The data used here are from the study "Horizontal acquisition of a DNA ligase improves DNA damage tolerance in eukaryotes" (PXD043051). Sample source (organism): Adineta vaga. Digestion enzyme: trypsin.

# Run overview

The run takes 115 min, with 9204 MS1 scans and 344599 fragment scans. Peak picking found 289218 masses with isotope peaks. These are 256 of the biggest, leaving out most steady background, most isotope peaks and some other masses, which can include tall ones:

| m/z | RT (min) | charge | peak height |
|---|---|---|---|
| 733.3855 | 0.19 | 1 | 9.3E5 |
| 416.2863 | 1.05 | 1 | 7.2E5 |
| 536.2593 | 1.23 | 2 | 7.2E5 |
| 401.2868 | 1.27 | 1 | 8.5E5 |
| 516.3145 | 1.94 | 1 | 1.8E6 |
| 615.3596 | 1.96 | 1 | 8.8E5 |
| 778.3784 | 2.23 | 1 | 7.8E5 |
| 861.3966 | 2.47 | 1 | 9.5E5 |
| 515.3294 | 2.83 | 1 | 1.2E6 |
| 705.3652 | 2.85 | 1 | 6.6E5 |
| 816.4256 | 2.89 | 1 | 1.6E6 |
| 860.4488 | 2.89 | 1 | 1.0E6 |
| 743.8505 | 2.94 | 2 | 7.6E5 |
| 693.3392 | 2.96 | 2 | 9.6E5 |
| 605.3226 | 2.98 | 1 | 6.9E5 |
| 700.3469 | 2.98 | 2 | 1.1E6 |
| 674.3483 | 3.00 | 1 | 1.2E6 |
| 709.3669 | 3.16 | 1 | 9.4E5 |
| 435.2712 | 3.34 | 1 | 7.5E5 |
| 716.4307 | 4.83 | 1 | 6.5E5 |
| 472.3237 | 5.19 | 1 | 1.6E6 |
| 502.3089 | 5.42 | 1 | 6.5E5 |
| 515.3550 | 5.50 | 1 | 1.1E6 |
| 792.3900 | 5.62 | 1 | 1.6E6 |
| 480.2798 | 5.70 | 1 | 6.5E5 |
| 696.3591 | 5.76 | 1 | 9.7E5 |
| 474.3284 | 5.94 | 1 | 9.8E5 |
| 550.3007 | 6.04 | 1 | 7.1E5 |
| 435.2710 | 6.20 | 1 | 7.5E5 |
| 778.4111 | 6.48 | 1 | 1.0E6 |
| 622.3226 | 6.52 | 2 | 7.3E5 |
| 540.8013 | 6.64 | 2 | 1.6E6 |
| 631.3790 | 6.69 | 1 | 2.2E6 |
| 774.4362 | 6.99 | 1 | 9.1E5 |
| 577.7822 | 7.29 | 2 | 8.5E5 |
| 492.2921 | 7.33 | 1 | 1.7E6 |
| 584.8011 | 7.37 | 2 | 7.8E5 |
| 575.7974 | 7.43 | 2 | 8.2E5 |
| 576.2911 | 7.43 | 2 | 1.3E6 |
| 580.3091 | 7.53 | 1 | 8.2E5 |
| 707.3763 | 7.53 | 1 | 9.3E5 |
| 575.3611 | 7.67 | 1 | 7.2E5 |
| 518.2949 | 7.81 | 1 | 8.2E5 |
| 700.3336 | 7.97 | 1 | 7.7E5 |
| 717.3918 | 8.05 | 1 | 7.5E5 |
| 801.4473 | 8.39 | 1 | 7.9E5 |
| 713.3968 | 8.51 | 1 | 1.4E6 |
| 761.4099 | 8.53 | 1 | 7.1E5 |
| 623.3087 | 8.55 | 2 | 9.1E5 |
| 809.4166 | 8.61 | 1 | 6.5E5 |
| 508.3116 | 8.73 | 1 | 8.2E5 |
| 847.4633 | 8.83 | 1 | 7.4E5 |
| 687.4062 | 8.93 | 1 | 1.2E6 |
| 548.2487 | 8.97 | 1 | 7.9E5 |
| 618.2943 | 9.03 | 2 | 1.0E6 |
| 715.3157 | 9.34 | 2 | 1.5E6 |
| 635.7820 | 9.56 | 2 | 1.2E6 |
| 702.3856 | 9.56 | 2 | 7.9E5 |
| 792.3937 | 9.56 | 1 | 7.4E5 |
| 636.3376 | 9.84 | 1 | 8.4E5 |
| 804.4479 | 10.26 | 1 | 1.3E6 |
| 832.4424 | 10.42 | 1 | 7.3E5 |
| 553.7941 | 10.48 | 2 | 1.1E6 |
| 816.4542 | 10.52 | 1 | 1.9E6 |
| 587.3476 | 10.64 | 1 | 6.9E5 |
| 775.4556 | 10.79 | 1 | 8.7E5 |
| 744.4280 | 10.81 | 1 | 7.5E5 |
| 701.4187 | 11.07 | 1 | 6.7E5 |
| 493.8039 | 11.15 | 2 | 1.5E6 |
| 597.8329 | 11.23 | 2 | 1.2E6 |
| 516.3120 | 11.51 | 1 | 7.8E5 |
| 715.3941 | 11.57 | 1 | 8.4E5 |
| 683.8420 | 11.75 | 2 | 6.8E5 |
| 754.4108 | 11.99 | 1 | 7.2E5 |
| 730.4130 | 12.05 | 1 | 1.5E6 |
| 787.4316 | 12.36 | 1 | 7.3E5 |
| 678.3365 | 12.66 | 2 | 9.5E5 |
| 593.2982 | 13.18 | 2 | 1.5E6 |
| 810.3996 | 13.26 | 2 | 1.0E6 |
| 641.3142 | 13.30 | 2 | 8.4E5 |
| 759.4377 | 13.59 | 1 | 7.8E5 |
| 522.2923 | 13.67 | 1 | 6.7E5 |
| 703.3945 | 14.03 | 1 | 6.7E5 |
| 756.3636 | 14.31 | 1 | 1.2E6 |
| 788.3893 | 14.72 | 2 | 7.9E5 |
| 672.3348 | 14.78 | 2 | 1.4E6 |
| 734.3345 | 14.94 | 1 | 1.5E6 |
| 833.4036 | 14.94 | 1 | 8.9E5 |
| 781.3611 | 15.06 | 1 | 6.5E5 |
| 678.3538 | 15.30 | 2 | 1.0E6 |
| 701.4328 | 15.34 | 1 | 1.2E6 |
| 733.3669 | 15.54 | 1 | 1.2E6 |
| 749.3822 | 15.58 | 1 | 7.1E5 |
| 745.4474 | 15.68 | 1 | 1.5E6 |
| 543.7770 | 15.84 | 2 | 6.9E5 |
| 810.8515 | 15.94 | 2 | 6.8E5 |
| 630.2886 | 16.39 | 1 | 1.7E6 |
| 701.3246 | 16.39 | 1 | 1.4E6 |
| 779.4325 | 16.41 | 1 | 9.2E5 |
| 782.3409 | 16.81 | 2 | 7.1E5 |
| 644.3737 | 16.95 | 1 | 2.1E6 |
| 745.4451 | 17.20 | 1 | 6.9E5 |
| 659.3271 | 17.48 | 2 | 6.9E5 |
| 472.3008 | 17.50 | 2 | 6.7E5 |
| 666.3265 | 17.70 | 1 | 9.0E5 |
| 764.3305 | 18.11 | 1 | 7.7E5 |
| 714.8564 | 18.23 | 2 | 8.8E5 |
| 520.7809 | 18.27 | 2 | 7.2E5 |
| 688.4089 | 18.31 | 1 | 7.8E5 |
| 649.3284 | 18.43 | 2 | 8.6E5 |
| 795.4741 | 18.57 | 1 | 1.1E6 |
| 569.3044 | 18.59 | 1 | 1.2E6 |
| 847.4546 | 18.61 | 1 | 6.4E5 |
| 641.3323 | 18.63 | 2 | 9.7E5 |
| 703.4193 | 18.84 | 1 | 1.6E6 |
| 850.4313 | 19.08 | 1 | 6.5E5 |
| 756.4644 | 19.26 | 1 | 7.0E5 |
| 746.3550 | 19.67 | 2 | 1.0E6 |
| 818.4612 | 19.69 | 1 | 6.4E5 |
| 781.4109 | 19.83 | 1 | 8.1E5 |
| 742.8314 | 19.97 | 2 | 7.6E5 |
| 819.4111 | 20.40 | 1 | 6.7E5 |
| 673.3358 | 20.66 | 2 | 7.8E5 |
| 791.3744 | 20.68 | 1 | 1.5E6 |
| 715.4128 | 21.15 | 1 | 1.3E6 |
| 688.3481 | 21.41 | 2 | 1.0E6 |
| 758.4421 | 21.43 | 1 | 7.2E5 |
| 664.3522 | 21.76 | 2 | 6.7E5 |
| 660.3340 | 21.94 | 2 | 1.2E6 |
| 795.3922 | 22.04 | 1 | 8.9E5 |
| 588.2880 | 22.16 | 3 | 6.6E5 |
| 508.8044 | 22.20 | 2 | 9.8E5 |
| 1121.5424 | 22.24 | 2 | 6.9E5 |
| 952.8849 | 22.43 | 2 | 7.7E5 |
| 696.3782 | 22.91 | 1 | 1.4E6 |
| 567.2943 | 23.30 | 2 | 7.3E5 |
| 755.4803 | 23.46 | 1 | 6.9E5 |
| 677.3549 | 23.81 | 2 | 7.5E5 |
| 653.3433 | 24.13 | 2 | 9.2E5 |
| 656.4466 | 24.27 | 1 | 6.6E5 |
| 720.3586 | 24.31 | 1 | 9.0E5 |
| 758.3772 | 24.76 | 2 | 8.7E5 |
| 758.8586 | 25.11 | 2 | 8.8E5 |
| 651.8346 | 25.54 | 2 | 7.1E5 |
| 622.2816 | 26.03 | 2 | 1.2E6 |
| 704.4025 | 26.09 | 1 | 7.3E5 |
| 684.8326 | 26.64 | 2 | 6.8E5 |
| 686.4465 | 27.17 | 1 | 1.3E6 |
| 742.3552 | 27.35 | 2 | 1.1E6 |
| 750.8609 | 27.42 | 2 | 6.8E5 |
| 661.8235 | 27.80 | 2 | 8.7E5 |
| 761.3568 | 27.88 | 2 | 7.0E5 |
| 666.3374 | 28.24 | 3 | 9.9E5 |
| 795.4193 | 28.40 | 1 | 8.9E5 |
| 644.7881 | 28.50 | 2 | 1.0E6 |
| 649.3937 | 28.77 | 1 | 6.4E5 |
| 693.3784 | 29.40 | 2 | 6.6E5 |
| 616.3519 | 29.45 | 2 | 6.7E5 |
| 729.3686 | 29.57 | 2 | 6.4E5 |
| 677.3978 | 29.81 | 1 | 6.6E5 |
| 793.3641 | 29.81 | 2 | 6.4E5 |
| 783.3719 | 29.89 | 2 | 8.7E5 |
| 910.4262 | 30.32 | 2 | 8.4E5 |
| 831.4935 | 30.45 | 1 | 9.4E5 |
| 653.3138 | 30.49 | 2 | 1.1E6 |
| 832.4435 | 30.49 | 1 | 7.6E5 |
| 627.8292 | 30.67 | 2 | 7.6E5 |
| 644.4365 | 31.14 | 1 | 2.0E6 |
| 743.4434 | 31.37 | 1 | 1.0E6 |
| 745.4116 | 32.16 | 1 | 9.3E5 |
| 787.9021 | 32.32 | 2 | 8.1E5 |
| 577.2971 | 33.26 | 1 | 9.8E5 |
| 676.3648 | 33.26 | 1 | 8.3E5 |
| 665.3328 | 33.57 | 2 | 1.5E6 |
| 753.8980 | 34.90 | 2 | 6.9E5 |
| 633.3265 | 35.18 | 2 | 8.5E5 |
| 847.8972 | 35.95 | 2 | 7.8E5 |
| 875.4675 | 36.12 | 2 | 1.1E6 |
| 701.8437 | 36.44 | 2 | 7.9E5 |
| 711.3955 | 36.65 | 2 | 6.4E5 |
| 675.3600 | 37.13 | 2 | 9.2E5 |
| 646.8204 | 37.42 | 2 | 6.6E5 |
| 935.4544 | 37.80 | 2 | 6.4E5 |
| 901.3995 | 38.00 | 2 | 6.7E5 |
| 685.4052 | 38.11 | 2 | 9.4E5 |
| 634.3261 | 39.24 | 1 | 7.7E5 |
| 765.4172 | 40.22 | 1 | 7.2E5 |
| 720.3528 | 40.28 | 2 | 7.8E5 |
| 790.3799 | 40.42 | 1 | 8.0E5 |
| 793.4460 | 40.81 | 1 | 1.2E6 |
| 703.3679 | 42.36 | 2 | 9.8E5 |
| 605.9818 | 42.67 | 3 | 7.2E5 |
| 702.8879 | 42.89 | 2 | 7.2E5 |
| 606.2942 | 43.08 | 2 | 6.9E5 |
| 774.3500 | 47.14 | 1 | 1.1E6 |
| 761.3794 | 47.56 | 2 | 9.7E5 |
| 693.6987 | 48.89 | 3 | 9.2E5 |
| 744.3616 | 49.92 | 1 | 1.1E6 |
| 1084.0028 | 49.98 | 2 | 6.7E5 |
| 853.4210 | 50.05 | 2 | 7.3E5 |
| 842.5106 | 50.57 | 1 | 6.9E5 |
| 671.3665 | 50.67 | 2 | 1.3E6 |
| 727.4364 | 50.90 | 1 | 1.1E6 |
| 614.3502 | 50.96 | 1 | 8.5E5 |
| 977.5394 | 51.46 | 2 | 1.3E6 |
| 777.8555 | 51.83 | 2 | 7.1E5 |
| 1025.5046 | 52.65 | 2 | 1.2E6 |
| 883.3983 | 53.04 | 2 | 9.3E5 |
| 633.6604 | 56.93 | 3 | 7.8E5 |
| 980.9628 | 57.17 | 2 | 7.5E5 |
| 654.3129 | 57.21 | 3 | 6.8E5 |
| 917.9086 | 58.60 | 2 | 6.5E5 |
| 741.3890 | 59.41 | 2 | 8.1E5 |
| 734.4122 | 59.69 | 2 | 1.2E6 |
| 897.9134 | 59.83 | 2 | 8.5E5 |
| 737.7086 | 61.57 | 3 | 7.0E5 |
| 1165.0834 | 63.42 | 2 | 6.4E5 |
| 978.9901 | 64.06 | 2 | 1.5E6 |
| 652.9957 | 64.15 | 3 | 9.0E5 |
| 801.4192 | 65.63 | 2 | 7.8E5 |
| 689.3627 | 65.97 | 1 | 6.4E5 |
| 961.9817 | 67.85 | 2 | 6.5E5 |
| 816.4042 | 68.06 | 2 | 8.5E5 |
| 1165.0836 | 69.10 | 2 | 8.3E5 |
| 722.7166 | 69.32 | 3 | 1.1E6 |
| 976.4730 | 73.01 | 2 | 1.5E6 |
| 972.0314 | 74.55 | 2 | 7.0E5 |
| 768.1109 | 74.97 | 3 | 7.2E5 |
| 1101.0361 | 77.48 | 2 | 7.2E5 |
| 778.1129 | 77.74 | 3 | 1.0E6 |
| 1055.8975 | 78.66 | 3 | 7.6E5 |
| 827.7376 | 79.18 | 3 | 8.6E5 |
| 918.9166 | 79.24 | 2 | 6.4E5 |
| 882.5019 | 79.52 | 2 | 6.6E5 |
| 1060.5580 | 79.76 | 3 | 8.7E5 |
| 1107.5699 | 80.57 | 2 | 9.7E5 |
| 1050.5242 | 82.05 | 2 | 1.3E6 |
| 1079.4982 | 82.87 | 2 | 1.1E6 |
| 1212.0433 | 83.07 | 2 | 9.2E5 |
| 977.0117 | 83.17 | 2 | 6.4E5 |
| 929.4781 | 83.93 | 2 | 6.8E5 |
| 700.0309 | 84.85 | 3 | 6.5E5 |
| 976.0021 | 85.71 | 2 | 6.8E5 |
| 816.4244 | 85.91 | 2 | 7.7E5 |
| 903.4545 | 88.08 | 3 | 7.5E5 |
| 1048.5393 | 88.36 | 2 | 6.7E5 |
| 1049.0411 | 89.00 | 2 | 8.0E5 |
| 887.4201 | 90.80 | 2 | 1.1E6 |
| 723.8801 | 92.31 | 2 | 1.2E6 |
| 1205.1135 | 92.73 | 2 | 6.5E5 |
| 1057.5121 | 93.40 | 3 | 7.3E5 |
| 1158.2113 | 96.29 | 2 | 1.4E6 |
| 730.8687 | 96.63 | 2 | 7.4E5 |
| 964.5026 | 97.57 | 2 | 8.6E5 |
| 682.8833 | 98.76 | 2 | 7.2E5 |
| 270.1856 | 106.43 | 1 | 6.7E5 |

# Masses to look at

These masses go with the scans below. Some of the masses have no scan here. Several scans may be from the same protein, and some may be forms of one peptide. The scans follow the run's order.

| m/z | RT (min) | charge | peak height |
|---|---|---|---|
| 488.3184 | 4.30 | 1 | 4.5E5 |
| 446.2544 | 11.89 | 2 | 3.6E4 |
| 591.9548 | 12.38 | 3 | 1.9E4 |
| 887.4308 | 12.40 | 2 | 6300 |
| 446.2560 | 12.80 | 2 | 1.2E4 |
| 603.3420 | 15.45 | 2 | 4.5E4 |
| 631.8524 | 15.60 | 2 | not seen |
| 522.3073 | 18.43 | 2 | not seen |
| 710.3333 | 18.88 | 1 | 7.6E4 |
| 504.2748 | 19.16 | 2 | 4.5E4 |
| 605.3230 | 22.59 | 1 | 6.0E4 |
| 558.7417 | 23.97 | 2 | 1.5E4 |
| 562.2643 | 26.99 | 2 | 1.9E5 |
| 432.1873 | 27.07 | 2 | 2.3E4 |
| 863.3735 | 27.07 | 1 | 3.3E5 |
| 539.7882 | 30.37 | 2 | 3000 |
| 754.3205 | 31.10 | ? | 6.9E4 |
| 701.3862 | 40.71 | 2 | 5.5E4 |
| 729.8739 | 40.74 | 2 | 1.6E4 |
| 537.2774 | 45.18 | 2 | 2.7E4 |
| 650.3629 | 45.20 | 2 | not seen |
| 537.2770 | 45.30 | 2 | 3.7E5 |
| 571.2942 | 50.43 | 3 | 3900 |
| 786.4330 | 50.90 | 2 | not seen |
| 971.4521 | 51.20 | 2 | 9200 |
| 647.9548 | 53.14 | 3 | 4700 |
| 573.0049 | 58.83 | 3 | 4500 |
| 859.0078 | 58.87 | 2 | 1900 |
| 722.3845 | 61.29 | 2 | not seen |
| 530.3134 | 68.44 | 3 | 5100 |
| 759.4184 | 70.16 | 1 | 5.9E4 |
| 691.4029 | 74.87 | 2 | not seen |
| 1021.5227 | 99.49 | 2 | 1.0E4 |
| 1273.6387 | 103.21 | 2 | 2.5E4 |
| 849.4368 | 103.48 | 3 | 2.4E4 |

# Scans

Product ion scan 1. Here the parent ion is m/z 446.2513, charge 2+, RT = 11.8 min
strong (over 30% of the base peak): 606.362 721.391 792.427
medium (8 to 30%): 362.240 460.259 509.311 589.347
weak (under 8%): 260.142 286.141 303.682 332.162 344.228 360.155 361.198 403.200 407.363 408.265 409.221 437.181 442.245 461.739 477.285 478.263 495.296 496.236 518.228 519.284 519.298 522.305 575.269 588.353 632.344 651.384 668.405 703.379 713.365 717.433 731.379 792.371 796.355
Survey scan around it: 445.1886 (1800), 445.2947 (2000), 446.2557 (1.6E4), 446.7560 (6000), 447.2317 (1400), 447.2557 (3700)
Call: VADPFSKK, 99%
Source protein: Small ribosomal subunit protein eS1 (EDS130_LOCUS25628, A0A814WRY6, Adineta ricciae)
Assigned peaks:
- b3, 286.141
- y5++, 303.682
- internal-PFS, 332.162
- y3-H2O, 344.228
- internal-DPF, 360.155
- y6++, 361.198
- y3, 362.240
- internal-PFSK, 460.259
- y4, 509.311
- y5-H2O, 588.353
- y5, 606.362
- y6-H2O, 703.379
- y6, 721.391
- y7, 792.427

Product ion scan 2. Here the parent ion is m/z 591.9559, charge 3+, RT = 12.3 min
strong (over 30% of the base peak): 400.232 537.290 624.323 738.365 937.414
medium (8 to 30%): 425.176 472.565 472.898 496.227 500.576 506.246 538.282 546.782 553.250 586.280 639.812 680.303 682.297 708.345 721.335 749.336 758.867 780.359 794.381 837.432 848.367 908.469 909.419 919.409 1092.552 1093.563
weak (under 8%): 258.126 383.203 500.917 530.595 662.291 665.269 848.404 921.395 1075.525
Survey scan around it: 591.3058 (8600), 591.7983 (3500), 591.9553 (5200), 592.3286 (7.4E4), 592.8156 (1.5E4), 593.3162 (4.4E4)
Call: WATHGEPSAVNSHPQR, 99%
Source protein: Small ribosomal subunit protein eS1 (EDS130_LOCUS25628, A0A814WRY6, Adineta ricciae)
Assigned peaks:
- b2, 258.126
- y3-NH3, 383.203
- y3, 400.232
- internal-THGE, 425.176
- y13+++, 472.565
- y13+++ isotope, 472.898
- b4, 496.227
- y14+++, 506.246
- y4, 537.290
- y10++, 546.782
- b5, 553.250
- p-NH3+++, 586.280
- y5, 624.323
- y12++, 639.812
- b6, 682.297
- y13++, 708.345
- y6-NH3, 721.335
- y6, 738.365
- y14++, 758.867
- y15++, 794.381
- y7, 837.432
- b8-H2O, 848.367
- y8, 908.469
- a9, 909.419
- b9-H2O, 919.409
- b9, 937.414
- y10-NH3, 1075.525
- y10, 1092.552
- y10 isotope, 1093.563

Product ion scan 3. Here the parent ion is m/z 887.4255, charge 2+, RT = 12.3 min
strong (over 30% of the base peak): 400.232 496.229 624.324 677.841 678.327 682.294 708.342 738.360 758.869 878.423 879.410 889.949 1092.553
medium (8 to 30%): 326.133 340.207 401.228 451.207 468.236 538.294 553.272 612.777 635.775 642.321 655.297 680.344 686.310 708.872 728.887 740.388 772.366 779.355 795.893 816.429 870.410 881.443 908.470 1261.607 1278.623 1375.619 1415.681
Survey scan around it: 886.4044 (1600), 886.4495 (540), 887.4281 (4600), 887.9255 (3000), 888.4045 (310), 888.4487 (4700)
The same neutral mass as scan 2, in a different charge state and at about the same time. Recurring here: that scan's b6, y3, y5, y6, y8, y10, y13++ and y14++.
Call: WATHGEPSAVNSHPQR, 99%
Source protein: Small ribosomal subunit protein eS1 (EDS130_LOCUS25628, A0A814WRY6, Adineta ricciae)
Assigned peaks:
- y3, 400.232
- a4, 468.236
- b4, 496.229
- y5, 624.324
- b6, 682.294
- y13++, 708.342
- y6, 738.360
- y14++, 758.869
- b7, 779.355
- p-H2O++, 878.423
- y8, 908.470
- y10, 1092.553
- y12-NH3, 1261.607
- y12, 1278.623
- y13, 1415.681

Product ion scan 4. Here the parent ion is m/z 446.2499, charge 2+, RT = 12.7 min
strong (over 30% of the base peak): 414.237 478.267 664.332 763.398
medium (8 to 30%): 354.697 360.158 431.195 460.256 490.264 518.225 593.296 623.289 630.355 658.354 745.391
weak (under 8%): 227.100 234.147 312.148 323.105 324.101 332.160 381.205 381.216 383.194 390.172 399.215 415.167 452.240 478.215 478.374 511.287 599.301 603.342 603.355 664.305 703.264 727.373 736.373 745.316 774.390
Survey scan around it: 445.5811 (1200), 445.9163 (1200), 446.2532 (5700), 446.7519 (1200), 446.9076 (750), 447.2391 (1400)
Call: KVADPFSK, 99%
Source protein: Small ribosomal subunit protein eS1 (EDS130_LOCUS25628, A0A814WRY6, Adineta ricciae)
Assigned peaks:
- y2, 234.147
- internal-PFS, 332.160
- internal-DPF, 360.158
- y3, 381.216
- internal-VADP, 383.194
- b4, 414.237
- internal-ADPF, 431.195
- y4-H2O, 460.256
- y4, 478.267
- b5, 511.287
- y5, 593.296
- b6, 658.354
- y6, 664.332
- b7-H2O, 727.373
- b7, 745.391
- y7, 763.398

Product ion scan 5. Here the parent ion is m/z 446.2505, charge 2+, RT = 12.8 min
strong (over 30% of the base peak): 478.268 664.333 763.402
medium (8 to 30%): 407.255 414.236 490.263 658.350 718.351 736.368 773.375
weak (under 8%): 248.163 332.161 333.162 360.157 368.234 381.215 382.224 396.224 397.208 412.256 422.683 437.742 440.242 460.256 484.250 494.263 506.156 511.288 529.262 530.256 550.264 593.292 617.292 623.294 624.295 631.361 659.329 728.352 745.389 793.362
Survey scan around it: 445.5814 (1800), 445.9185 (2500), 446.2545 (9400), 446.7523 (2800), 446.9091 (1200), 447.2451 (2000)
Same precursor as scan 4 and at about the same time. Shared peaks include that scan's b4, b5, b7, y3, y4, y5, y6 and y7.
Call: KVADPFSK, 99%
Source protein: Small ribosomal subunit protein eS1 (EDS130_LOCUS25628, A0A814WRY6, Adineta ricciae)
Assigned peaks:
- internal-PFS, 332.161
- internal-DPF, 360.157
- y3, 381.215
- b4-H2O, 396.224
- b4-NH3, 397.208
- b4, 414.236
- p-NH3++, 437.742
- y4-H2O, 460.256
- y4, 478.268
- b5-NH3, 494.263
- b5, 511.288
- y5, 593.292
- y6, 664.333
- b7, 745.389
- y7, 763.402

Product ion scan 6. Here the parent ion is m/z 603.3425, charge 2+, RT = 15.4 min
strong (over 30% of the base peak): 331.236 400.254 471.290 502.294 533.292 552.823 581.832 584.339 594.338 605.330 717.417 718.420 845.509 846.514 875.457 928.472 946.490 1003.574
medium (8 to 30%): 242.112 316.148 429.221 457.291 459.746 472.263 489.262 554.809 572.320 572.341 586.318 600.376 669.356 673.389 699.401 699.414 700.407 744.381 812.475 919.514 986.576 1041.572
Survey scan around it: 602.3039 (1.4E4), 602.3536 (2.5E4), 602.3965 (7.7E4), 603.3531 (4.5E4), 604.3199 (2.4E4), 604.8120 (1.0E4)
Call: TTGTKIASDALK, 99%
Source protein: Small ribosomal subunit protein eS1 (EDS130_LOCUS25628, A0A814WRY6, Adineta ricciae)
Assigned peaks:
- b3-H2O, 242.112
- y3, 331.236
- internal-GTKI, 400.254
- b9-H2O++, 429.221
- b5, 489.262
- y10++, 502.294
- y5, 533.292
- y11++, 552.823
- b6-H2O, 584.339
- y6-H2O, 586.318
- p-H2O++, 594.338
- b7, 673.389
- y7-H2O, 699.401
- y7, 717.417
- y8, 845.509
- b9, 875.457
- b10-H2O, 928.472
- b10, 946.490
- y10, 1003.574
- b11-H2O, 1041.572

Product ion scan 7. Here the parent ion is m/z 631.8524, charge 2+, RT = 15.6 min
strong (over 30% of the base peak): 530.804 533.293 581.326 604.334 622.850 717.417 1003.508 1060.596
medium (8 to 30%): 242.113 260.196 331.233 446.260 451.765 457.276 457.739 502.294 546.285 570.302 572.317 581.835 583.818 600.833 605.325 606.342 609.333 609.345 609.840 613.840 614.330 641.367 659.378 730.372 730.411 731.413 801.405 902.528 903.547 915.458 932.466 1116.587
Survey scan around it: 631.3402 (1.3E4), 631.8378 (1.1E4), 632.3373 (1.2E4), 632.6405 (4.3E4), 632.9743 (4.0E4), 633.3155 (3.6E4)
Compared with scan 6, the neutral mass is about 57.02 Da heavier. The peaks in common include scan 6's y3, y5 and y7. Shifted by that mass: that scan's b5 to 546.285, b7 to 730.411, b9 to 932.466, b10 to 1003.508, y8 to 902.528.
Call: TTGTK[Carbamidomethyl]IASDALK, 90%
Source protein: Small ribosomal subunit protein eS1 (EDS130_LOCUS25628, A0A814WRY6, Adineta ricciae)
Assigned peaks:
- b3-H2O, 242.113
- y2, 260.196
- y3, 331.233
- y4, 446.260
- y8++, 451.765
- internal-GTK[Carbamidomethyl]I, 457.276
- b9-H2O++, 457.739
- y9++, 502.294
- y10++, 530.804
- y5, 533.293
- b5, 546.285
- y11-H2O++, 572.317
- y11++, 581.326
- y6, 604.334
- p-H2O++, 622.850
- b6-H2O, 641.367
- b6, 659.378
- y7, 717.417
- b7, 730.411
- y8, 902.528
- b9, 932.466
- b10, 1003.508
- y10, 1060.596
- b11, 1116.587

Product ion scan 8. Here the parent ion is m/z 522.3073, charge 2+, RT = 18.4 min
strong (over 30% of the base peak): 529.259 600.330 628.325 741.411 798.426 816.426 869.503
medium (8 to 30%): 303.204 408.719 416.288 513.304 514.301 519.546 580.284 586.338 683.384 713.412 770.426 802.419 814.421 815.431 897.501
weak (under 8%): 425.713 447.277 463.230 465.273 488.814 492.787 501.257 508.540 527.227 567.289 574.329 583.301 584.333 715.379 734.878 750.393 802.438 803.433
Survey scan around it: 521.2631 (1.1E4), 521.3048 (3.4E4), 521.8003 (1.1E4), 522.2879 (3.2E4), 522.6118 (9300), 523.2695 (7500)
Call: RGSPMVIGVK, 85%
Source protein: Small ribosomal subunit protein eS1 (EDS130_LOCUS25628, A0A814WRY6, Adineta ricciae)
Assigned peaks:
- y3, 303.204
- y4, 416.288
- p-H2O++, 513.304
- b5, 529.259
- a6, 600.330
- b6, 628.325
- a7, 713.412
- b7, 741.411
- b8, 798.426
- a9, 869.503
- b9, 897.501

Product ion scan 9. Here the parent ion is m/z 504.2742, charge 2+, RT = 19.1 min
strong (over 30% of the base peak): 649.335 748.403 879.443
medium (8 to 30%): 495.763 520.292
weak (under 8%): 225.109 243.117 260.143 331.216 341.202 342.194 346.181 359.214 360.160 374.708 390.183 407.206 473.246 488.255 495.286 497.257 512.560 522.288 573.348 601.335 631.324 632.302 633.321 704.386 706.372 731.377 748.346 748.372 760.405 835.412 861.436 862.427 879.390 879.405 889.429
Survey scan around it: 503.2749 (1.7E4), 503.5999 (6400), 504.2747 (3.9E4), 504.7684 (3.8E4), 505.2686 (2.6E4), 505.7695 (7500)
Call: KMVEIMTR, 99%
Source protein: Small ribosomal subunit protein eS1 (EDS130_LOCUS25628, A0A814WRY6, Adineta ricciae)
Assigned peaks:
- b2-NH3, 243.117
- b2, 260.143
- a3, 331.216
- b3-H2O, 341.202
- internal-IMT, 346.181
- b3, 359.214
- internal-MVE, 360.160
- y6++, 374.708
- y3-NH3, 390.183
- y3, 407.206
- internal-MVEI, 473.246
- b4, 488.255
- p-NH3++, 495.763
- y4, 520.292
- b5, 601.335
- y5-H2O, 631.324
- y5-NH3, 632.302
- y5, 649.335
- y6-NH3, 731.377
- y6, 748.403
- y7-H2O, 861.436
- y7, 879.443

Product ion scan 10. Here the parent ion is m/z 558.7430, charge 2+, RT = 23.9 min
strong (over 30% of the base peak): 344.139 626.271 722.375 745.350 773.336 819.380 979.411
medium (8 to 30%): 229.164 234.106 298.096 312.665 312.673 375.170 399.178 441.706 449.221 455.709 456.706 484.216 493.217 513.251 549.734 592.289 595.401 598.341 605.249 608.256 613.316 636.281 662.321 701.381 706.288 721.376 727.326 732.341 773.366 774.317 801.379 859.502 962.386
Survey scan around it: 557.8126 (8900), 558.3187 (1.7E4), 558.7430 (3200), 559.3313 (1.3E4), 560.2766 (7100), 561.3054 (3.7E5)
Call: HC[Carbamidomethyl]LTNFHGM, 99%
Source protein: Small ribosomal subunit protein eS1 (EDS130_LOCUS25628, A0A814WRY6, Adineta ricciae)
Assigned peaks:
- b2, 298.096
- y3, 344.139
- internal-C[Carbamidomethyl]LT, 375.170
- internal-NFH, 399.178
- b7++, 455.709
- b8++, 484.216
- p-H2O++, 549.734
- y5, 605.249
- b5-H2O, 608.256
- b5, 626.271
- y6, 706.288
- b6, 773.336
- y7-H2O, 801.379
- y7, 819.380
- y8-NH3, 962.386
- y8, 979.411

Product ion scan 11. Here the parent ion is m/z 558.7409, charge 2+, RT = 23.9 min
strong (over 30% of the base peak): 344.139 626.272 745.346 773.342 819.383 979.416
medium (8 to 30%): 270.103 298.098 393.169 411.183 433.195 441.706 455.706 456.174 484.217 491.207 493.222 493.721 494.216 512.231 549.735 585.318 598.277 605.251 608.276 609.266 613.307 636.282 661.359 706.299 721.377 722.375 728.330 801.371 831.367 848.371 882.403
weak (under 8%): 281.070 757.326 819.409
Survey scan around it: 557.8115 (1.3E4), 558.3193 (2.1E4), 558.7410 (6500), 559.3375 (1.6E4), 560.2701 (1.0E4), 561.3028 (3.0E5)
The same precursor as scan 10 and at about the same time. The peaks in common include that scan's b6, b7++, b8++, y3, y5, y6, y7 and y8.
Call: HC[Carbamidomethyl]LTNFHGM, 99%
Source protein: Small ribosomal subunit protein eS1 (EDS130_LOCUS25628, A0A814WRY6, Adineta ricciae)
Assigned peaks:
- a2, 270.103
- b2, 298.098
- y3, 344.139
- b3-H2O, 393.169
- b3, 411.183
- b7++, 455.706
- b8++, 484.217
- y4, 491.207
- b4-H2O, 494.216
- b4, 512.231
- p-H2O++, 549.735
- a5, 598.277
- y5, 605.251
- b5, 626.272
- y6, 706.299
- a6, 745.346
- b6, 773.342
- y7-H2O, 801.371
- y7, 819.383
- y8, 979.416

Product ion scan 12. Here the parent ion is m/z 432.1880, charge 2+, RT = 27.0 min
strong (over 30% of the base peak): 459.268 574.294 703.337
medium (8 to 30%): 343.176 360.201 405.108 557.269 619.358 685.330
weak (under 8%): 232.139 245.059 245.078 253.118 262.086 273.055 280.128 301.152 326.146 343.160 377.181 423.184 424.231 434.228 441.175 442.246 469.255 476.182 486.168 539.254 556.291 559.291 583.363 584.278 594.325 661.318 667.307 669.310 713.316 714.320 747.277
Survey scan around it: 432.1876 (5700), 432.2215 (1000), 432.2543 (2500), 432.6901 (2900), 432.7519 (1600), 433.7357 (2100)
Call: C[Carbamidomethyl]EDVQGR, 99%
Source protein: Small ribosomal subunit protein eS1 (EDS130_LOCUS25628, A0A814WRY6, Adineta ricciae)
Assigned peaks:
- y2, 232.139
- internal-ED, 245.078
- a2, 262.086
- internal-DVQ, 343.160
- y3-NH3, 343.176
- y3, 360.201
- b3, 405.108
- p-H2O++, 423.184
- y4-NH3, 442.246
- y4, 459.268
- b4-H2O, 486.168
- y5-NH3, 557.269
- y5, 574.294
- y6-H2O, 685.330
- y6, 703.337

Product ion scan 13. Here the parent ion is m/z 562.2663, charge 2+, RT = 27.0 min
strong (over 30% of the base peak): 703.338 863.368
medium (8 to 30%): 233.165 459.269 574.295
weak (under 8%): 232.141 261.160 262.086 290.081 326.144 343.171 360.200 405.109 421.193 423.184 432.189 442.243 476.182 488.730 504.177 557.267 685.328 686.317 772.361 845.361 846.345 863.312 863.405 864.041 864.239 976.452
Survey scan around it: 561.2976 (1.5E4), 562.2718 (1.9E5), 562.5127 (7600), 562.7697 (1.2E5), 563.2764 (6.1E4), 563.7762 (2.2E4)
Relative to scan 12, this peptide measures about 260.16 Da heavier. Recurring here: that scan's y2, y3, y4, y5 and y6.
Call: FIC[Carbamidomethyl]EDVQGR, 99%
Source protein: Small ribosomal subunit protein eS1 (EDS130_LOCUS25628, A0A814WRY6, Adineta ricciae)
Assigned peaks:
- y2, 232.141
- a2, 233.165
- b2, 261.160
- internal-C[Carbamidomethyl]E-CO, 262.086
- internal-C[Carbamidomethyl]E, 290.081
- y3-NH3, 343.171
- y3, 360.200
- internal-C[Carbamidomethyl]ED, 405.109
- b3, 421.193
- y7-H2O++, 423.184
- y7++, 432.189
- y4-NH3, 442.243
- y4, 459.269
- y8++, 488.730
- internal-C[Carbamidomethyl]EDV, 504.177
- y5-NH3, 557.267
- y5, 574.295
- y6-H2O, 685.328
- y6-NH3, 686.317
- y6, 703.338
- y7-H2O, 845.361
- y7-NH3, 846.345
- y7, 863.368
- y8, 976.452

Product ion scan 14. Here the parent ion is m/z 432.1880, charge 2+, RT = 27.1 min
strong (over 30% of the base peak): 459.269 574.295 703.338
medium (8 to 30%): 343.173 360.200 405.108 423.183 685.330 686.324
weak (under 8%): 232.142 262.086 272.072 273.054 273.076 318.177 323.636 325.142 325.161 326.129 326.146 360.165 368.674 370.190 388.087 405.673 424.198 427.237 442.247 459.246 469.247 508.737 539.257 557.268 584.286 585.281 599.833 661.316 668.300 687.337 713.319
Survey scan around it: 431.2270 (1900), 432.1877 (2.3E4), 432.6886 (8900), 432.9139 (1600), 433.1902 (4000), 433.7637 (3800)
The same precursor as scan 12 and at about the same time. The peaks in common include scan 12's b3, y2, y3, y4, y5 and y6.
Call: C[Carbamidomethyl]EDVQGR, 99%
Source protein: Small ribosomal subunit protein eS1 (EDS130_LOCUS25628, A0A814WRY6, Adineta ricciae)
Assigned peaks:
- y2, 232.142
- a2, 262.086
- b2-H2O, 272.072
- y3-NH3, 343.173
- y3, 360.200
- b3, 405.108
- p-H2O++, 423.183
- y4-NH3, 442.247
- y4, 459.269
- y5-NH3, 557.268
- y5, 574.295
- y6-H2O, 685.330
- y6, 703.338

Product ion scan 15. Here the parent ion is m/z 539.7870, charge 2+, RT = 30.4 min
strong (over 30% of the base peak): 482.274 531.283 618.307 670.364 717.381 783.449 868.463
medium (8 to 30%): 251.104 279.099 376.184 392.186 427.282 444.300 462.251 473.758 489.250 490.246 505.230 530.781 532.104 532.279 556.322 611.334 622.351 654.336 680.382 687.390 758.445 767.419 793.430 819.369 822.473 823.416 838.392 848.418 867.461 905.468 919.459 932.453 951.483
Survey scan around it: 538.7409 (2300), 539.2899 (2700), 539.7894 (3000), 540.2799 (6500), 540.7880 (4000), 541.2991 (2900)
Call: DYINEIRR, 85%
Source protein: Small ribosomal subunit protein eS1 (EDS130_LOCUS25628, A0A814WRY6, Adineta ricciae)
Assigned peaks:
- a2, 251.104
- b2, 279.099
- b3, 392.186
- y3-NH3, 427.282
- y3, 444.300
- y7-NH3++, 473.758
- y7++, 482.274
- p-H2O++, 530.781
- y4-NH3, 556.322
- y5-NH3, 670.364
- y5, 687.390
- y6-NH3, 783.449

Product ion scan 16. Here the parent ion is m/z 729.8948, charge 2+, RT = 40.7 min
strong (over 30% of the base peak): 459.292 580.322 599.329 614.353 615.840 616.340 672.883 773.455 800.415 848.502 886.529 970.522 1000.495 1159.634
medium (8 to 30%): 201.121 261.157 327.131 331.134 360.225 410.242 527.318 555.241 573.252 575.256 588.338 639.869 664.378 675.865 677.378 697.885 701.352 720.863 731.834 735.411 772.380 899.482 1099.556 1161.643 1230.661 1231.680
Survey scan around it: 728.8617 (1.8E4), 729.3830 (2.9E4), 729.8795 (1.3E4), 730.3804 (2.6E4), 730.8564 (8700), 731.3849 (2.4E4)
Call: DIAGSELK[Carbamidomethyl]EVVNK, 75%
Source protein: Small ribosomal subunit protein eS1 (EDS130_LOCUS25628, A0A814WRY6, Adineta ricciae), if the peptide is right
Assigned peaks:
- a2, 201.121
- y2, 261.157
- y3, 360.225
- y4, 459.292
- internal-LK[Carbamidomethyl]EV, 527.318
- b6-H2O, 555.241
- b6, 573.252
- y10++, 580.322
- y5, 588.338
- y11++, 615.840
- y11++ isotope, 616.340
- y6, 773.455
- y7, 886.529
- b9, 1000.495
- b10, 1099.556
- y10, 1159.634
- y11, 1230.661

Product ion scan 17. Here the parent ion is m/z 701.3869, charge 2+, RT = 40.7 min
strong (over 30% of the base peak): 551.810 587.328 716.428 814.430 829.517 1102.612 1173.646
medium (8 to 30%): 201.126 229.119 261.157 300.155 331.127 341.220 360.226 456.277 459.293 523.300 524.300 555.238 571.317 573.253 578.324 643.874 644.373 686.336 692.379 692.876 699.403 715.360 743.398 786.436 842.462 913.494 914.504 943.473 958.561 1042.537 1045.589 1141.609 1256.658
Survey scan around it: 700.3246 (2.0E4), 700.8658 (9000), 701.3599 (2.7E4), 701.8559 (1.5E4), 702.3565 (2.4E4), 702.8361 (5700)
Call: DIAGSELKEVVNK, 99%
Source protein: Small ribosomal subunit protein eS1 (EDS130_LOCUS25628, A0A814WRY6, Adineta ricciae)
Assigned peaks:
- a2, 201.126
- b2, 229.119
- y2, 261.157
- b3, 300.155
- y3, 360.226
- y4, 459.293
- y9++, 523.300
- y10++, 551.810
- b6-H2O, 555.238
- b11++, 571.317
- b6, 573.253
- y11-H2O++, 578.324
- y11++, 587.328
- y12++, 643.874
- y12++ isotope, 644.373
- b7, 686.336
- p-H2O++, 692.379
- p-NH3++, 692.876
- y6-NH3, 699.403
- y6, 716.428
- a8, 786.436
- b8, 814.430
- y7, 829.517
- b9, 943.473
- y8, 958.561
- b10, 1042.537
- y9, 1045.589
- y10, 1102.612
- b11, 1141.609
- y11, 1173.646

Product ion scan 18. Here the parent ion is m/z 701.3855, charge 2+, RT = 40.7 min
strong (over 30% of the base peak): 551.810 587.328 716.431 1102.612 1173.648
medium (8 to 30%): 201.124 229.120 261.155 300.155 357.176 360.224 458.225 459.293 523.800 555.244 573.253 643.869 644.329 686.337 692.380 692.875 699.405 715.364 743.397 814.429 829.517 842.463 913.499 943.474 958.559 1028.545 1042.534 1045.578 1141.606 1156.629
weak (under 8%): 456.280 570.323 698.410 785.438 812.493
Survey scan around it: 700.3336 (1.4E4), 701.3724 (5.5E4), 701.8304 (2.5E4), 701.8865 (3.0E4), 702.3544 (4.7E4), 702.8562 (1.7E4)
Same precursor as scan 17 and at about the same time. The peaks in common include that scan's y6, y7, y8, y10, y10++, y11, y11++ and y12++.
Call: DIAGSELKEVVNK, 99%
Source protein: Small ribosomal subunit protein eS1 (EDS130_LOCUS25628, A0A814WRY6, Adineta ricciae)
Assigned peaks:
- a2, 201.124
- b2, 229.120
- y2, 261.155
- b3, 300.155
- b4, 357.176
- y3, 360.224
- internal-KEVV, 456.280
- y4, 459.293
- y10++, 551.810
- b6-H2O, 555.244
- y5-H2O, 570.323
- b6, 573.253
- y11++, 587.328
- y12++, 643.869
- b7, 686.337
- p-H2O++, 692.380
- p-NH3++, 692.875
- y6-NH3, 699.405
- y6, 716.431
- y7-NH3, 812.493
- b8, 814.429
- y7, 829.517
- b9, 943.474
- y8, 958.559
- b10, 1042.534
- y10, 1102.612
- b11, 1141.606
- y11-NH3, 1156.629
- y11, 1173.648

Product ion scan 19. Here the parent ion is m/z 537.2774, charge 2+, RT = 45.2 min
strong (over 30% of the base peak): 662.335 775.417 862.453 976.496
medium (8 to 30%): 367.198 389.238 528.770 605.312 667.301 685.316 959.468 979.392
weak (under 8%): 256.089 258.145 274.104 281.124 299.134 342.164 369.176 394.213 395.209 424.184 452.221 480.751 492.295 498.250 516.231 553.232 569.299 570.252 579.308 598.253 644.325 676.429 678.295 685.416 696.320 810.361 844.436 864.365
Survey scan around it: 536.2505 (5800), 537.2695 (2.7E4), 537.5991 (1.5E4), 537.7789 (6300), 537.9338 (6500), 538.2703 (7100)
Call: PNSIGSEIEK, 99%
Source protein: Small ribosomal subunit protein eS1 (EDS130_LOCUS25628, A0A814WRY6, Adineta ricciae)
Assigned peaks:
- y2-H2O, 258.145
- internal-GSE, 274.104
- b3-H2O, 281.124
- b3, 299.134
- y3, 389.238
- b4-H2O, 394.213
- p-NH3++, 528.770
- y5, 605.312
- y6-H2O, 644.325
- y6, 662.335
- b7-H2O, 667.301
- b7, 685.316
- y7, 775.417
- y8-H2O, 844.436
- y8, 862.453
- y9-NH3, 959.468
- y9, 976.496

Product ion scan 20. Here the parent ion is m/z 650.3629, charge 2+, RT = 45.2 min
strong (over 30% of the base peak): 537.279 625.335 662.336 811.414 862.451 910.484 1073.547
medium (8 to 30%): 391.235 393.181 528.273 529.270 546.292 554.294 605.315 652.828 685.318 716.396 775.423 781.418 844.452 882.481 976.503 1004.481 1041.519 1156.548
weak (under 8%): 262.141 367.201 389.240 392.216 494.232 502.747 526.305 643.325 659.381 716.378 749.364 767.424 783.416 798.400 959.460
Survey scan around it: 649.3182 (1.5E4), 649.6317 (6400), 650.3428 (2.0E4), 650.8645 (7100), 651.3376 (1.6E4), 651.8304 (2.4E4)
Compared with scan 19, the neutral mass is about 226.17 Da heavier. Recurring here: that scan's y3, y5, y6, y7, y8 and y9.
Call: LIPNSIGSEIEK, 99%
Source protein: Small ribosomal subunit protein eS1 (EDS130_LOCUS25628, A0A814WRY6, Adineta ricciae)
Assigned peaks:
- y3, 389.240
- y10-H2O++, 528.273
- y10++, 537.279
- y5, 605.315
- y6, 662.336
- y7, 775.423
- y8, 862.451
- y9-NH3, 959.460
- y9, 976.503
- y10, 1073.547

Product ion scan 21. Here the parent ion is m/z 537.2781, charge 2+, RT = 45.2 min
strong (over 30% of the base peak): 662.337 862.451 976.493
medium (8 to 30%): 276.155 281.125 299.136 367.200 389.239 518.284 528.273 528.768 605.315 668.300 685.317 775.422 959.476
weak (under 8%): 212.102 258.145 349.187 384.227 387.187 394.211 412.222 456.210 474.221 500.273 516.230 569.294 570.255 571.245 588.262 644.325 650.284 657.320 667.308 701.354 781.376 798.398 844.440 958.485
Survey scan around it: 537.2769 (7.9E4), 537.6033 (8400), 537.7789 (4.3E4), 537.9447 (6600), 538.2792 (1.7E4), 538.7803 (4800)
Same precursor as scan 19 and at about the same time. Recurring here: that scan's b3, b7, y3, y5, y6, y7, y8 and y9.
Call: PNSIGSEIEK, 99%
Source protein: Small ribosomal subunit protein eS1 (EDS130_LOCUS25628, A0A814WRY6, Adineta ricciae)
Assigned peaks:
- b2, 212.102
- y2-H2O, 258.145
- y2, 276.155
- b3-H2O, 281.125
- b3, 299.136
- a4, 384.227
- internal-IGSE, 387.187
- y3, 389.239
- b4-H2O, 394.211
- b4, 412.222
- y4-H2O, 500.273
- y4, 518.284
- p-H2O++, 528.273
- p-NH3++, 528.768
- y5, 605.315
- y6-H2O, 644.325
- a7, 657.320
- y6, 662.337
- b7-H2O, 667.308
- b7-NH3, 668.300
- b7, 685.317
- y7, 775.422
- b8-NH3, 781.376
- b8, 798.398
- y8-H2O, 844.440
- y8, 862.451
- y9-H2O, 958.485
- y9-NH3, 959.476
- y9, 976.493

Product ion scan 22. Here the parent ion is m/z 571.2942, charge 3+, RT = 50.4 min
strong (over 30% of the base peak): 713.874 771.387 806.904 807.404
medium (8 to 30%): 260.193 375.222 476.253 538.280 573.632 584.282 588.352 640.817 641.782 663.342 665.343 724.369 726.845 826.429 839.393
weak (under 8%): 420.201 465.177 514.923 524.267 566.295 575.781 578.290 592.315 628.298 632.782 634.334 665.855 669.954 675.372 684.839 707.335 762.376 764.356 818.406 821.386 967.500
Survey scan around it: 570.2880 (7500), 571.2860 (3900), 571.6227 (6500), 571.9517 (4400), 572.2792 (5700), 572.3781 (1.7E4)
Call: VADPFSKKDWYDIK, 99%
Source protein: Small ribosomal subunit protein eS1 (EDS130_LOCUS25628, A0A814WRY6, Adineta ricciae)
Assigned peaks:
- y2, 260.193
- y3, 375.222
- y6++, 420.201
- internal-DWY, 465.177
- y11+++, 476.253
- y4, 538.280
- internal-PFSKK, 588.352
- y10++, 665.343
- y5-NH3, 707.335
- y11++, 713.874
- y5, 724.369
- b12++, 726.845
- y12-H2O++, 762.376
- y12++, 771.387
- y13++, 806.904
- y13++ isotope, 807.404
- y6-H2O, 821.386
- y6, 839.393
- y7, 967.500

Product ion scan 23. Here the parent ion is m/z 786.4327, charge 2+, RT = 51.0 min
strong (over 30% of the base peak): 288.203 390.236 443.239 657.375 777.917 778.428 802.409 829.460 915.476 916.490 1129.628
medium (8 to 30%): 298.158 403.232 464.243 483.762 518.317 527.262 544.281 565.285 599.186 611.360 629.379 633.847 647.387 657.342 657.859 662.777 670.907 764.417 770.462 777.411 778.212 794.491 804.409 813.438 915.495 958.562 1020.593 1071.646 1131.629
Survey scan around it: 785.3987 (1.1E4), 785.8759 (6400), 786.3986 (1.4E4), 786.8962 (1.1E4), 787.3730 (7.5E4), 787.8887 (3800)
Call: KWQTLIEAQADIR, 99%
Source protein: Small ribosomal subunit protein eS1 (EDS130_LOCUS25628, A0A814WRY6, Adineta ricciae)
Assigned peaks:
- y2, 288.203
- b2-NH3, 298.158
- y3, 403.232
- b3, 443.239
- b4-NH3, 527.262
- a5, 629.379
- b5, 657.375
- b6, 770.462
- p-NH3++, 777.917
- y7, 802.409
- y8, 915.495
- y10, 1129.628

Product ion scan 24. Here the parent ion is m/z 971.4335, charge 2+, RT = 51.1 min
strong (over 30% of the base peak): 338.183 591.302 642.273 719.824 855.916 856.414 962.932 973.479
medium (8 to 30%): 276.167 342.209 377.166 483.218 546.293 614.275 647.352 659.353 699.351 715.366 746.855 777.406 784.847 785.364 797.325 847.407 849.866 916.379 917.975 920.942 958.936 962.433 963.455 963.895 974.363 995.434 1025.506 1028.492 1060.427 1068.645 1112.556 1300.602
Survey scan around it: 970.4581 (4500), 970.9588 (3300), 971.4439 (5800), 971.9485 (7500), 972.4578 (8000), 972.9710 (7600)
Call: LMEMHGESYSSVTVDEK, 90%
Source protein: Small ribosomal subunit protein eS1 (EDS130_LOCUS25628, A0A814WRY6, Adineta ricciae)
Assigned peaks:
- y5, 591.302
- b5, 642.273
- y7, 777.406
- y14++, 784.847
- y8-NH3, 847.407
- p-H2O++, 962.433
- p-NH3++, 962.932
- b9-H2O, 1060.427
- y12, 1300.602

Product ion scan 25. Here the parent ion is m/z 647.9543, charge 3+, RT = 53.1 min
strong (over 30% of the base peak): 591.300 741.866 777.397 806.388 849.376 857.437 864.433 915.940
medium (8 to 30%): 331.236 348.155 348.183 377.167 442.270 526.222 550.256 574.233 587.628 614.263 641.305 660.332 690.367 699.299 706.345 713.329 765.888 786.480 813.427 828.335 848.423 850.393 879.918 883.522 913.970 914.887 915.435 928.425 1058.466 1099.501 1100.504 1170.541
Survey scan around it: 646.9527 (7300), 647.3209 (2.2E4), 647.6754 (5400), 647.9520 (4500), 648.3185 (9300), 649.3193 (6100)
Call: LMEMHGESYSSVTVDEK, 99%
Source protein: Small ribosomal subunit protein eS1 (EDS130_LOCUS25628, A0A814WRY6, Adineta ricciae)
Assigned peaks:
- b10-H2O++, 574.233
- y5, 591.300
- y6, 690.367
- b6, 699.299
- y7, 777.397
- b7, 828.335
- y15++, 849.376
- y8, 864.433
- y16++, 914.887

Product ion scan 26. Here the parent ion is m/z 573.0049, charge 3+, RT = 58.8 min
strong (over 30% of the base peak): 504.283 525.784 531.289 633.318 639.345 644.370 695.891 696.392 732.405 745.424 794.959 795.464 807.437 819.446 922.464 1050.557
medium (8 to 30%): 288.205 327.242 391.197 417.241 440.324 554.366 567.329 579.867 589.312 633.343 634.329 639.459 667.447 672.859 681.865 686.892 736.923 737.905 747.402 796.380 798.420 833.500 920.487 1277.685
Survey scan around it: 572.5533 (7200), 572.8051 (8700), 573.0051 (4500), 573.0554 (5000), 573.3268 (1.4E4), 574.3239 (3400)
Call: KVVLGGIKDYINEIR, 99%
Source protein: Small ribosomal subunit protein eS1 (EDS130_LOCUS25628, A0A814WRY6, Adineta ricciae)
Assigned peaks:
- y2, 288.205
- b3, 327.242
- internal-YIN, 391.197
- y3, 417.241
- b4, 440.324
- y8++, 525.784
- y4, 531.289
- b6, 554.366
- p-NH3+++, 567.329
- y11++, 639.345
- a7, 639.459
- y5, 644.370
- b7, 667.447
- y12-H2O++, 686.892
- y12++, 695.891
- y12++ isotope, 696.392
- y13++, 745.424
- y14++, 794.959
- y14++ isotope, 795.464
- y6, 807.437
- y7, 922.464
- y8, 1050.557
- y11, 1277.685

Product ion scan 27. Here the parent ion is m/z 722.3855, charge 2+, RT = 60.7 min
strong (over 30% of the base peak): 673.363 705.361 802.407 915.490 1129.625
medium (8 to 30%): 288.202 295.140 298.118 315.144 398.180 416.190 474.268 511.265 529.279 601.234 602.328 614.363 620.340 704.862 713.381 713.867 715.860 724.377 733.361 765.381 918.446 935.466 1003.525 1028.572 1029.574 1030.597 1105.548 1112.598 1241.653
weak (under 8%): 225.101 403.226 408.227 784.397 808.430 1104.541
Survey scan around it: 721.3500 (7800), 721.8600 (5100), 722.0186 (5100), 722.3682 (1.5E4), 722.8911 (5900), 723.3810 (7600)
Against scan 23, this peptide measures about 128.09 Da lighter. Recurring here: that scan's y2, y3, y7, y8 and y10. Shifted by that mass: scan 23's b3 to 315.144 (b2 here), b5 to 529.279 (b4 here).
Call: WQTLIEAQADIR, 99%
Source protein: Small ribosomal subunit protein eS1 (EDS130_LOCUS25628, A0A814WRY6, Adineta ricciae)
Assigned peaks:
- y2, 288.202
- b2-NH3, 298.118
- b2, 315.144
- b3-H2O, 398.180
- y3, 403.226
- b3, 416.190
- y4, 474.268
- b4-H2O, 511.265
- b4, 529.279
- y5, 602.328
- y11-H2O++, 620.340
- y6, 673.363
- p-H2O++, 713.381
- p-NH3++, 713.867
- y7-H2O, 784.397
- y7, 802.407
- y8, 915.490
- y9, 1028.572
- y9 isotope, 1029.574
- y10-NH3, 1112.598
- y10, 1129.625

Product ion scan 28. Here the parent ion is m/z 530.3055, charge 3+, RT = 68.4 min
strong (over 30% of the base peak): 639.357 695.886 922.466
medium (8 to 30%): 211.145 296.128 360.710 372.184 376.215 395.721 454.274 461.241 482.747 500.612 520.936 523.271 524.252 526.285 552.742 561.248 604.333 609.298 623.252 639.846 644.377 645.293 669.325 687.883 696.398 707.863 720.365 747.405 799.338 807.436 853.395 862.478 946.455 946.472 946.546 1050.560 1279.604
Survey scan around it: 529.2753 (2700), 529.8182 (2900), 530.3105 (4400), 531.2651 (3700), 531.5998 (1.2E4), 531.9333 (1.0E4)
Relative to scan 26, this peptide measures about 128.10 Da lighter. Shared peaks include scan 26's y5, y6, y7, y8, y11++ and y12++.
Call: VVLGGIKDYINEIR, 90%
Source protein: Small ribosomal subunit protein eS1 (EDS130_LOCUS25628, A0A814WRY6, Adineta ricciae)
Assigned peaks:
- y11++, 639.357
- y5, 644.377
- y12++, 695.886
- y6, 807.436
- y7, 922.466
- y8, 1050.560

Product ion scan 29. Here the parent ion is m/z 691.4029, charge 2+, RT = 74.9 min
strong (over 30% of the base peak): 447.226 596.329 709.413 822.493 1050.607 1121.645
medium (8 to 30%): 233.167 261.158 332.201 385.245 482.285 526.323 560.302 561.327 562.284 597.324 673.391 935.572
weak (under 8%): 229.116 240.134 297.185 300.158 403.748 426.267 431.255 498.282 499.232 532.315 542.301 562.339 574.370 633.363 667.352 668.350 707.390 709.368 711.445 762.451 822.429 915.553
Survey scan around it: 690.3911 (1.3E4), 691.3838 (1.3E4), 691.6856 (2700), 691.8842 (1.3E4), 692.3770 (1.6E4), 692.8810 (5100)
Call: FIADILINGLHR, 99%
Source protein: Small ribosomal subunit protein eS1 (EDS130_LOCUS25628, A0A814WRY6, Adineta ricciae)
Assigned peaks:
- a2, 233.167
- b2, 261.158
- internal-IAD, 300.158
- b3, 332.201
- b4, 447.226
- y4, 482.285
- a5, 532.315
- b5-H2O, 542.301
- b5, 560.302
- y10++, 561.327
- y5, 596.329
- b6, 673.391
- y6, 709.413
- y7, 822.493
- y8, 935.572
- y9, 1050.607
- y10, 1121.645

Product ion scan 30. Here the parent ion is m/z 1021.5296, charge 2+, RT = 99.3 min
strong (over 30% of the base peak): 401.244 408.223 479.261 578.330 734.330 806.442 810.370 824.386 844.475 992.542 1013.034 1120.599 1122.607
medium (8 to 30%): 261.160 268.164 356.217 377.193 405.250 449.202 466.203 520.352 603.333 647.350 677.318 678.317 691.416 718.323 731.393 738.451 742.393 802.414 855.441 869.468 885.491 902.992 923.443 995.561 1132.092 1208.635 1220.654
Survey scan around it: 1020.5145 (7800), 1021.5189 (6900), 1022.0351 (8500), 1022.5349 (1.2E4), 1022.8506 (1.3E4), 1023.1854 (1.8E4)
Call: LIEMAC[Carbamidomethyl]SQLEGAFALLFK selected as M+1, 55%
Source protein: Small ribosomal subunit protein eS1 (EDS130_LOCUS25628, A0A814WRY6, Adineta ricciae), if the peptide is right
Assigned peaks:
- b3, 356.217
- y4, 520.352
- b6, 718.323
- y6, 738.451
- y13++, 742.393
- y9, 995.561

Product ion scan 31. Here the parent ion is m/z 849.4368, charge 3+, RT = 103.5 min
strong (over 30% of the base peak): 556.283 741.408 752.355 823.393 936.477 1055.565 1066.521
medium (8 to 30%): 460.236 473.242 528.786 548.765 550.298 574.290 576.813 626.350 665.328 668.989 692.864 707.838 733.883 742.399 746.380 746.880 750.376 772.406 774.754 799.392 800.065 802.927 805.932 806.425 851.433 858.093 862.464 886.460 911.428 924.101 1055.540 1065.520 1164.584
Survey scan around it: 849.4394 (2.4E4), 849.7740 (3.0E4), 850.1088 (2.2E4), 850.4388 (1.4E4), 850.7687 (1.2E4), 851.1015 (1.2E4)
Call: QLLEELSELPVMVELASDFLDR, 90%
Source protein: Small ribosomal subunit protein eS1 (EDS130_LOCUS25628, A0A814WRY6, Adineta ricciae)
Assigned peaks:
- y8-NH3++, 460.236
- internal-MVEL, 473.242
- y4, 550.298
- internal-PVMVE, 556.283
- y10-NH3++, 574.290
- y5, 665.328
- y13++, 746.380
- y13++ isotope, 746.880
- y6, 752.355
- y14++, 802.927
- y7, 823.393
- y8, 936.477
- b9, 1055.565
- y9, 1065.520
- y10, 1164.584

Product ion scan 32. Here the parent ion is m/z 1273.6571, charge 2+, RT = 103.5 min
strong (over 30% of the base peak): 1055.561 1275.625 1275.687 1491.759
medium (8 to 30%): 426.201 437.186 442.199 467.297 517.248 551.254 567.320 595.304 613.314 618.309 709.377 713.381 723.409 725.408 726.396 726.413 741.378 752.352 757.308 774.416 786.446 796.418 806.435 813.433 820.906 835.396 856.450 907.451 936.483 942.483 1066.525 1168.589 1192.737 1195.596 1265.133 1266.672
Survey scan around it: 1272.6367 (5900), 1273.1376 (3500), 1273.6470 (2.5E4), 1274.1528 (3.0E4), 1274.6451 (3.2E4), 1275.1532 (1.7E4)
The same neutral mass as scan 31, in a different charge state and at about the same time. Recurring here: scan 31's b9, y6 and y8.
Call: QLLEELSELPVMVELASDFLDR, 90%
Source protein: Small ribosomal subunit protein eS1 (EDS130_LOCUS25628, A0A814WRY6, Adineta ricciae)
Assigned peaks:
- b5-H2O, 595.304
- b5, 613.314
- b6-NH3, 709.377
- b6, 726.396
- y6, 752.352
- b7-NH3, 796.418
- b7, 813.433
- y8, 936.483
- b8, 942.483
- b9, 1055.561
- p-NH3++, 1265.133
- y13, 1491.759

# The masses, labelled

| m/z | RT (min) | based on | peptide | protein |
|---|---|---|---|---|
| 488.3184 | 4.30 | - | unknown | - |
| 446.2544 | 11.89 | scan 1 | VADPFSKK | Small ribosomal subunit protein eS1 (A0A814WRY6) |
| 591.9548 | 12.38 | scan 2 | WATHGEPSAVNSHPQR | Small ribosomal subunit protein eS1 (A0A814WRY6) |
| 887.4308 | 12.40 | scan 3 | WATHGEPSAVNSHPQR | Small ribosomal subunit protein eS1 (A0A814WRY6) |
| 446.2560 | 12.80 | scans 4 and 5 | KVADPFSK | Small ribosomal subunit protein eS1 (A0A814WRY6) |
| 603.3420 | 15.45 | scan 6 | TTGTKIASDALK | Small ribosomal subunit protein eS1 (A0A814WRY6) |
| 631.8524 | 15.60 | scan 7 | TTGTK[Carbamidomethyl]IASDALK | Small ribosomal subunit protein eS1 (A0A814WRY6) |
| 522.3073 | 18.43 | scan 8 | RGSPMVIGVK | Small ribosomal subunit protein eS1 (A0A814WRY6) |
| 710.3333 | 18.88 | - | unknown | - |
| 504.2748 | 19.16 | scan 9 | KMVEIMTR | Small ribosomal subunit protein eS1 (A0A814WRY6) |
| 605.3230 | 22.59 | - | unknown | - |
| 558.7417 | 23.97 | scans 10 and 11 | HC[Carbamidomethyl]LTNFHGM | Small ribosomal subunit protein eS1 (A0A814WRY6) |
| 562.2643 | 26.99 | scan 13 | FIC[Carbamidomethyl]EDVQGR | Small ribosomal subunit protein eS1 (A0A814WRY6) |
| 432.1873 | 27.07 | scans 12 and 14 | C[Carbamidomethyl]EDVQGR | Small ribosomal subunit protein eS1 (A0A814WRY6) |
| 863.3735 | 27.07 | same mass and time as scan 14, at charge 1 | C[Carbamidomethyl]EDVQGR | Small ribosomal subunit protein eS1 (A0A814WRY6) |
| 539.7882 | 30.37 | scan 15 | DYINEIRR | Small ribosomal subunit protein eS1 (A0A814WRY6) |
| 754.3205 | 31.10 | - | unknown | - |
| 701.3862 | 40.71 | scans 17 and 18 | DIAGSELKEVVNK | Small ribosomal subunit protein eS1 (A0A814WRY6) |
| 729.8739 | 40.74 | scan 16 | DIAGSELK[Carbamidomethyl]EVVNK (uncertain) | Small ribosomal subunit protein eS1 (A0A814WRY6), if the peptide is right |
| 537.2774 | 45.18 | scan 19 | PNSIGSEIEK | Small ribosomal subunit protein eS1 (A0A814WRY6) |
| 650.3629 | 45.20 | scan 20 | LIPNSIGSEIEK | Small ribosomal subunit protein eS1 (A0A814WRY6) |
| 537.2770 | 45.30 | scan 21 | PNSIGSEIEK | Small ribosomal subunit protein eS1 (A0A814WRY6) |
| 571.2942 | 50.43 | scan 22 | VADPFSKKDWYDIK | Small ribosomal subunit protein eS1 (A0A814WRY6) |
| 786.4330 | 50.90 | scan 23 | KWQTLIEAQADIR | Small ribosomal subunit protein eS1 (A0A814WRY6) |
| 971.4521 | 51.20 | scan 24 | LMEMHGESYSSVTVDEK | Small ribosomal subunit protein eS1 (A0A814WRY6) |
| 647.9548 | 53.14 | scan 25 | LMEMHGESYSSVTVDEK | Small ribosomal subunit protein eS1 (A0A814WRY6) |
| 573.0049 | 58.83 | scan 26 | KVVLGGIKDYINEIR | Small ribosomal subunit protein eS1 (A0A814WRY6) |
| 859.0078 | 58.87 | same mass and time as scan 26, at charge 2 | KVVLGGIKDYINEIR | Small ribosomal subunit protein eS1 (A0A814WRY6) |
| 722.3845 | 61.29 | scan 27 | WQTLIEAQADIR | Small ribosomal subunit protein eS1 (A0A814WRY6) |
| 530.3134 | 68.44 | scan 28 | VVLGGIKDYINEIR | Small ribosomal subunit protein eS1 (A0A814WRY6) |
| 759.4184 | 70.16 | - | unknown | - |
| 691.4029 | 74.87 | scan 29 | FIADILINGLHR | Small ribosomal subunit protein eS1 (A0A814WRY6) |
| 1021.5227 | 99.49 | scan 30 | LIEMAC[Carbamidomethyl]SQLEGAFALLFK selected as M+1 (uncertain) | Small ribosomal subunit protein eS1 (A0A814WRY6), if the peptide is right |
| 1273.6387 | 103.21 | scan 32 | QLLEELSELPVMVELASDFLDR | Small ribosomal subunit protein eS1 (A0A814WRY6) |
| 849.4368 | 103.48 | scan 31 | QLLEELSELPVMVELASDFLDR | Small ribosomal subunit protein eS1 (A0A814WRY6) |

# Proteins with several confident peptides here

- Scans 1, 2, 3, 4, 5, 6, 7, 8, 9, 10, 11, 12, 13, 14, 15, 17, 18, 19, 20, 21, 22, 23, 24, 25, 26, 27, 28, 29, 31 and 32: 21 peptides of Small ribosomal subunit protein eS1 (EDS130_LOCUS25628, A0A814WRY6, Adineta ricciae). These scans cover residues 20-34, 52-63, 88-105, 118-130, 169-201, 230-246, 273-284, 346-361, 453-462, 626-641 and 662-683 of its 957 residues. Scans 16 and 30 may belong here too.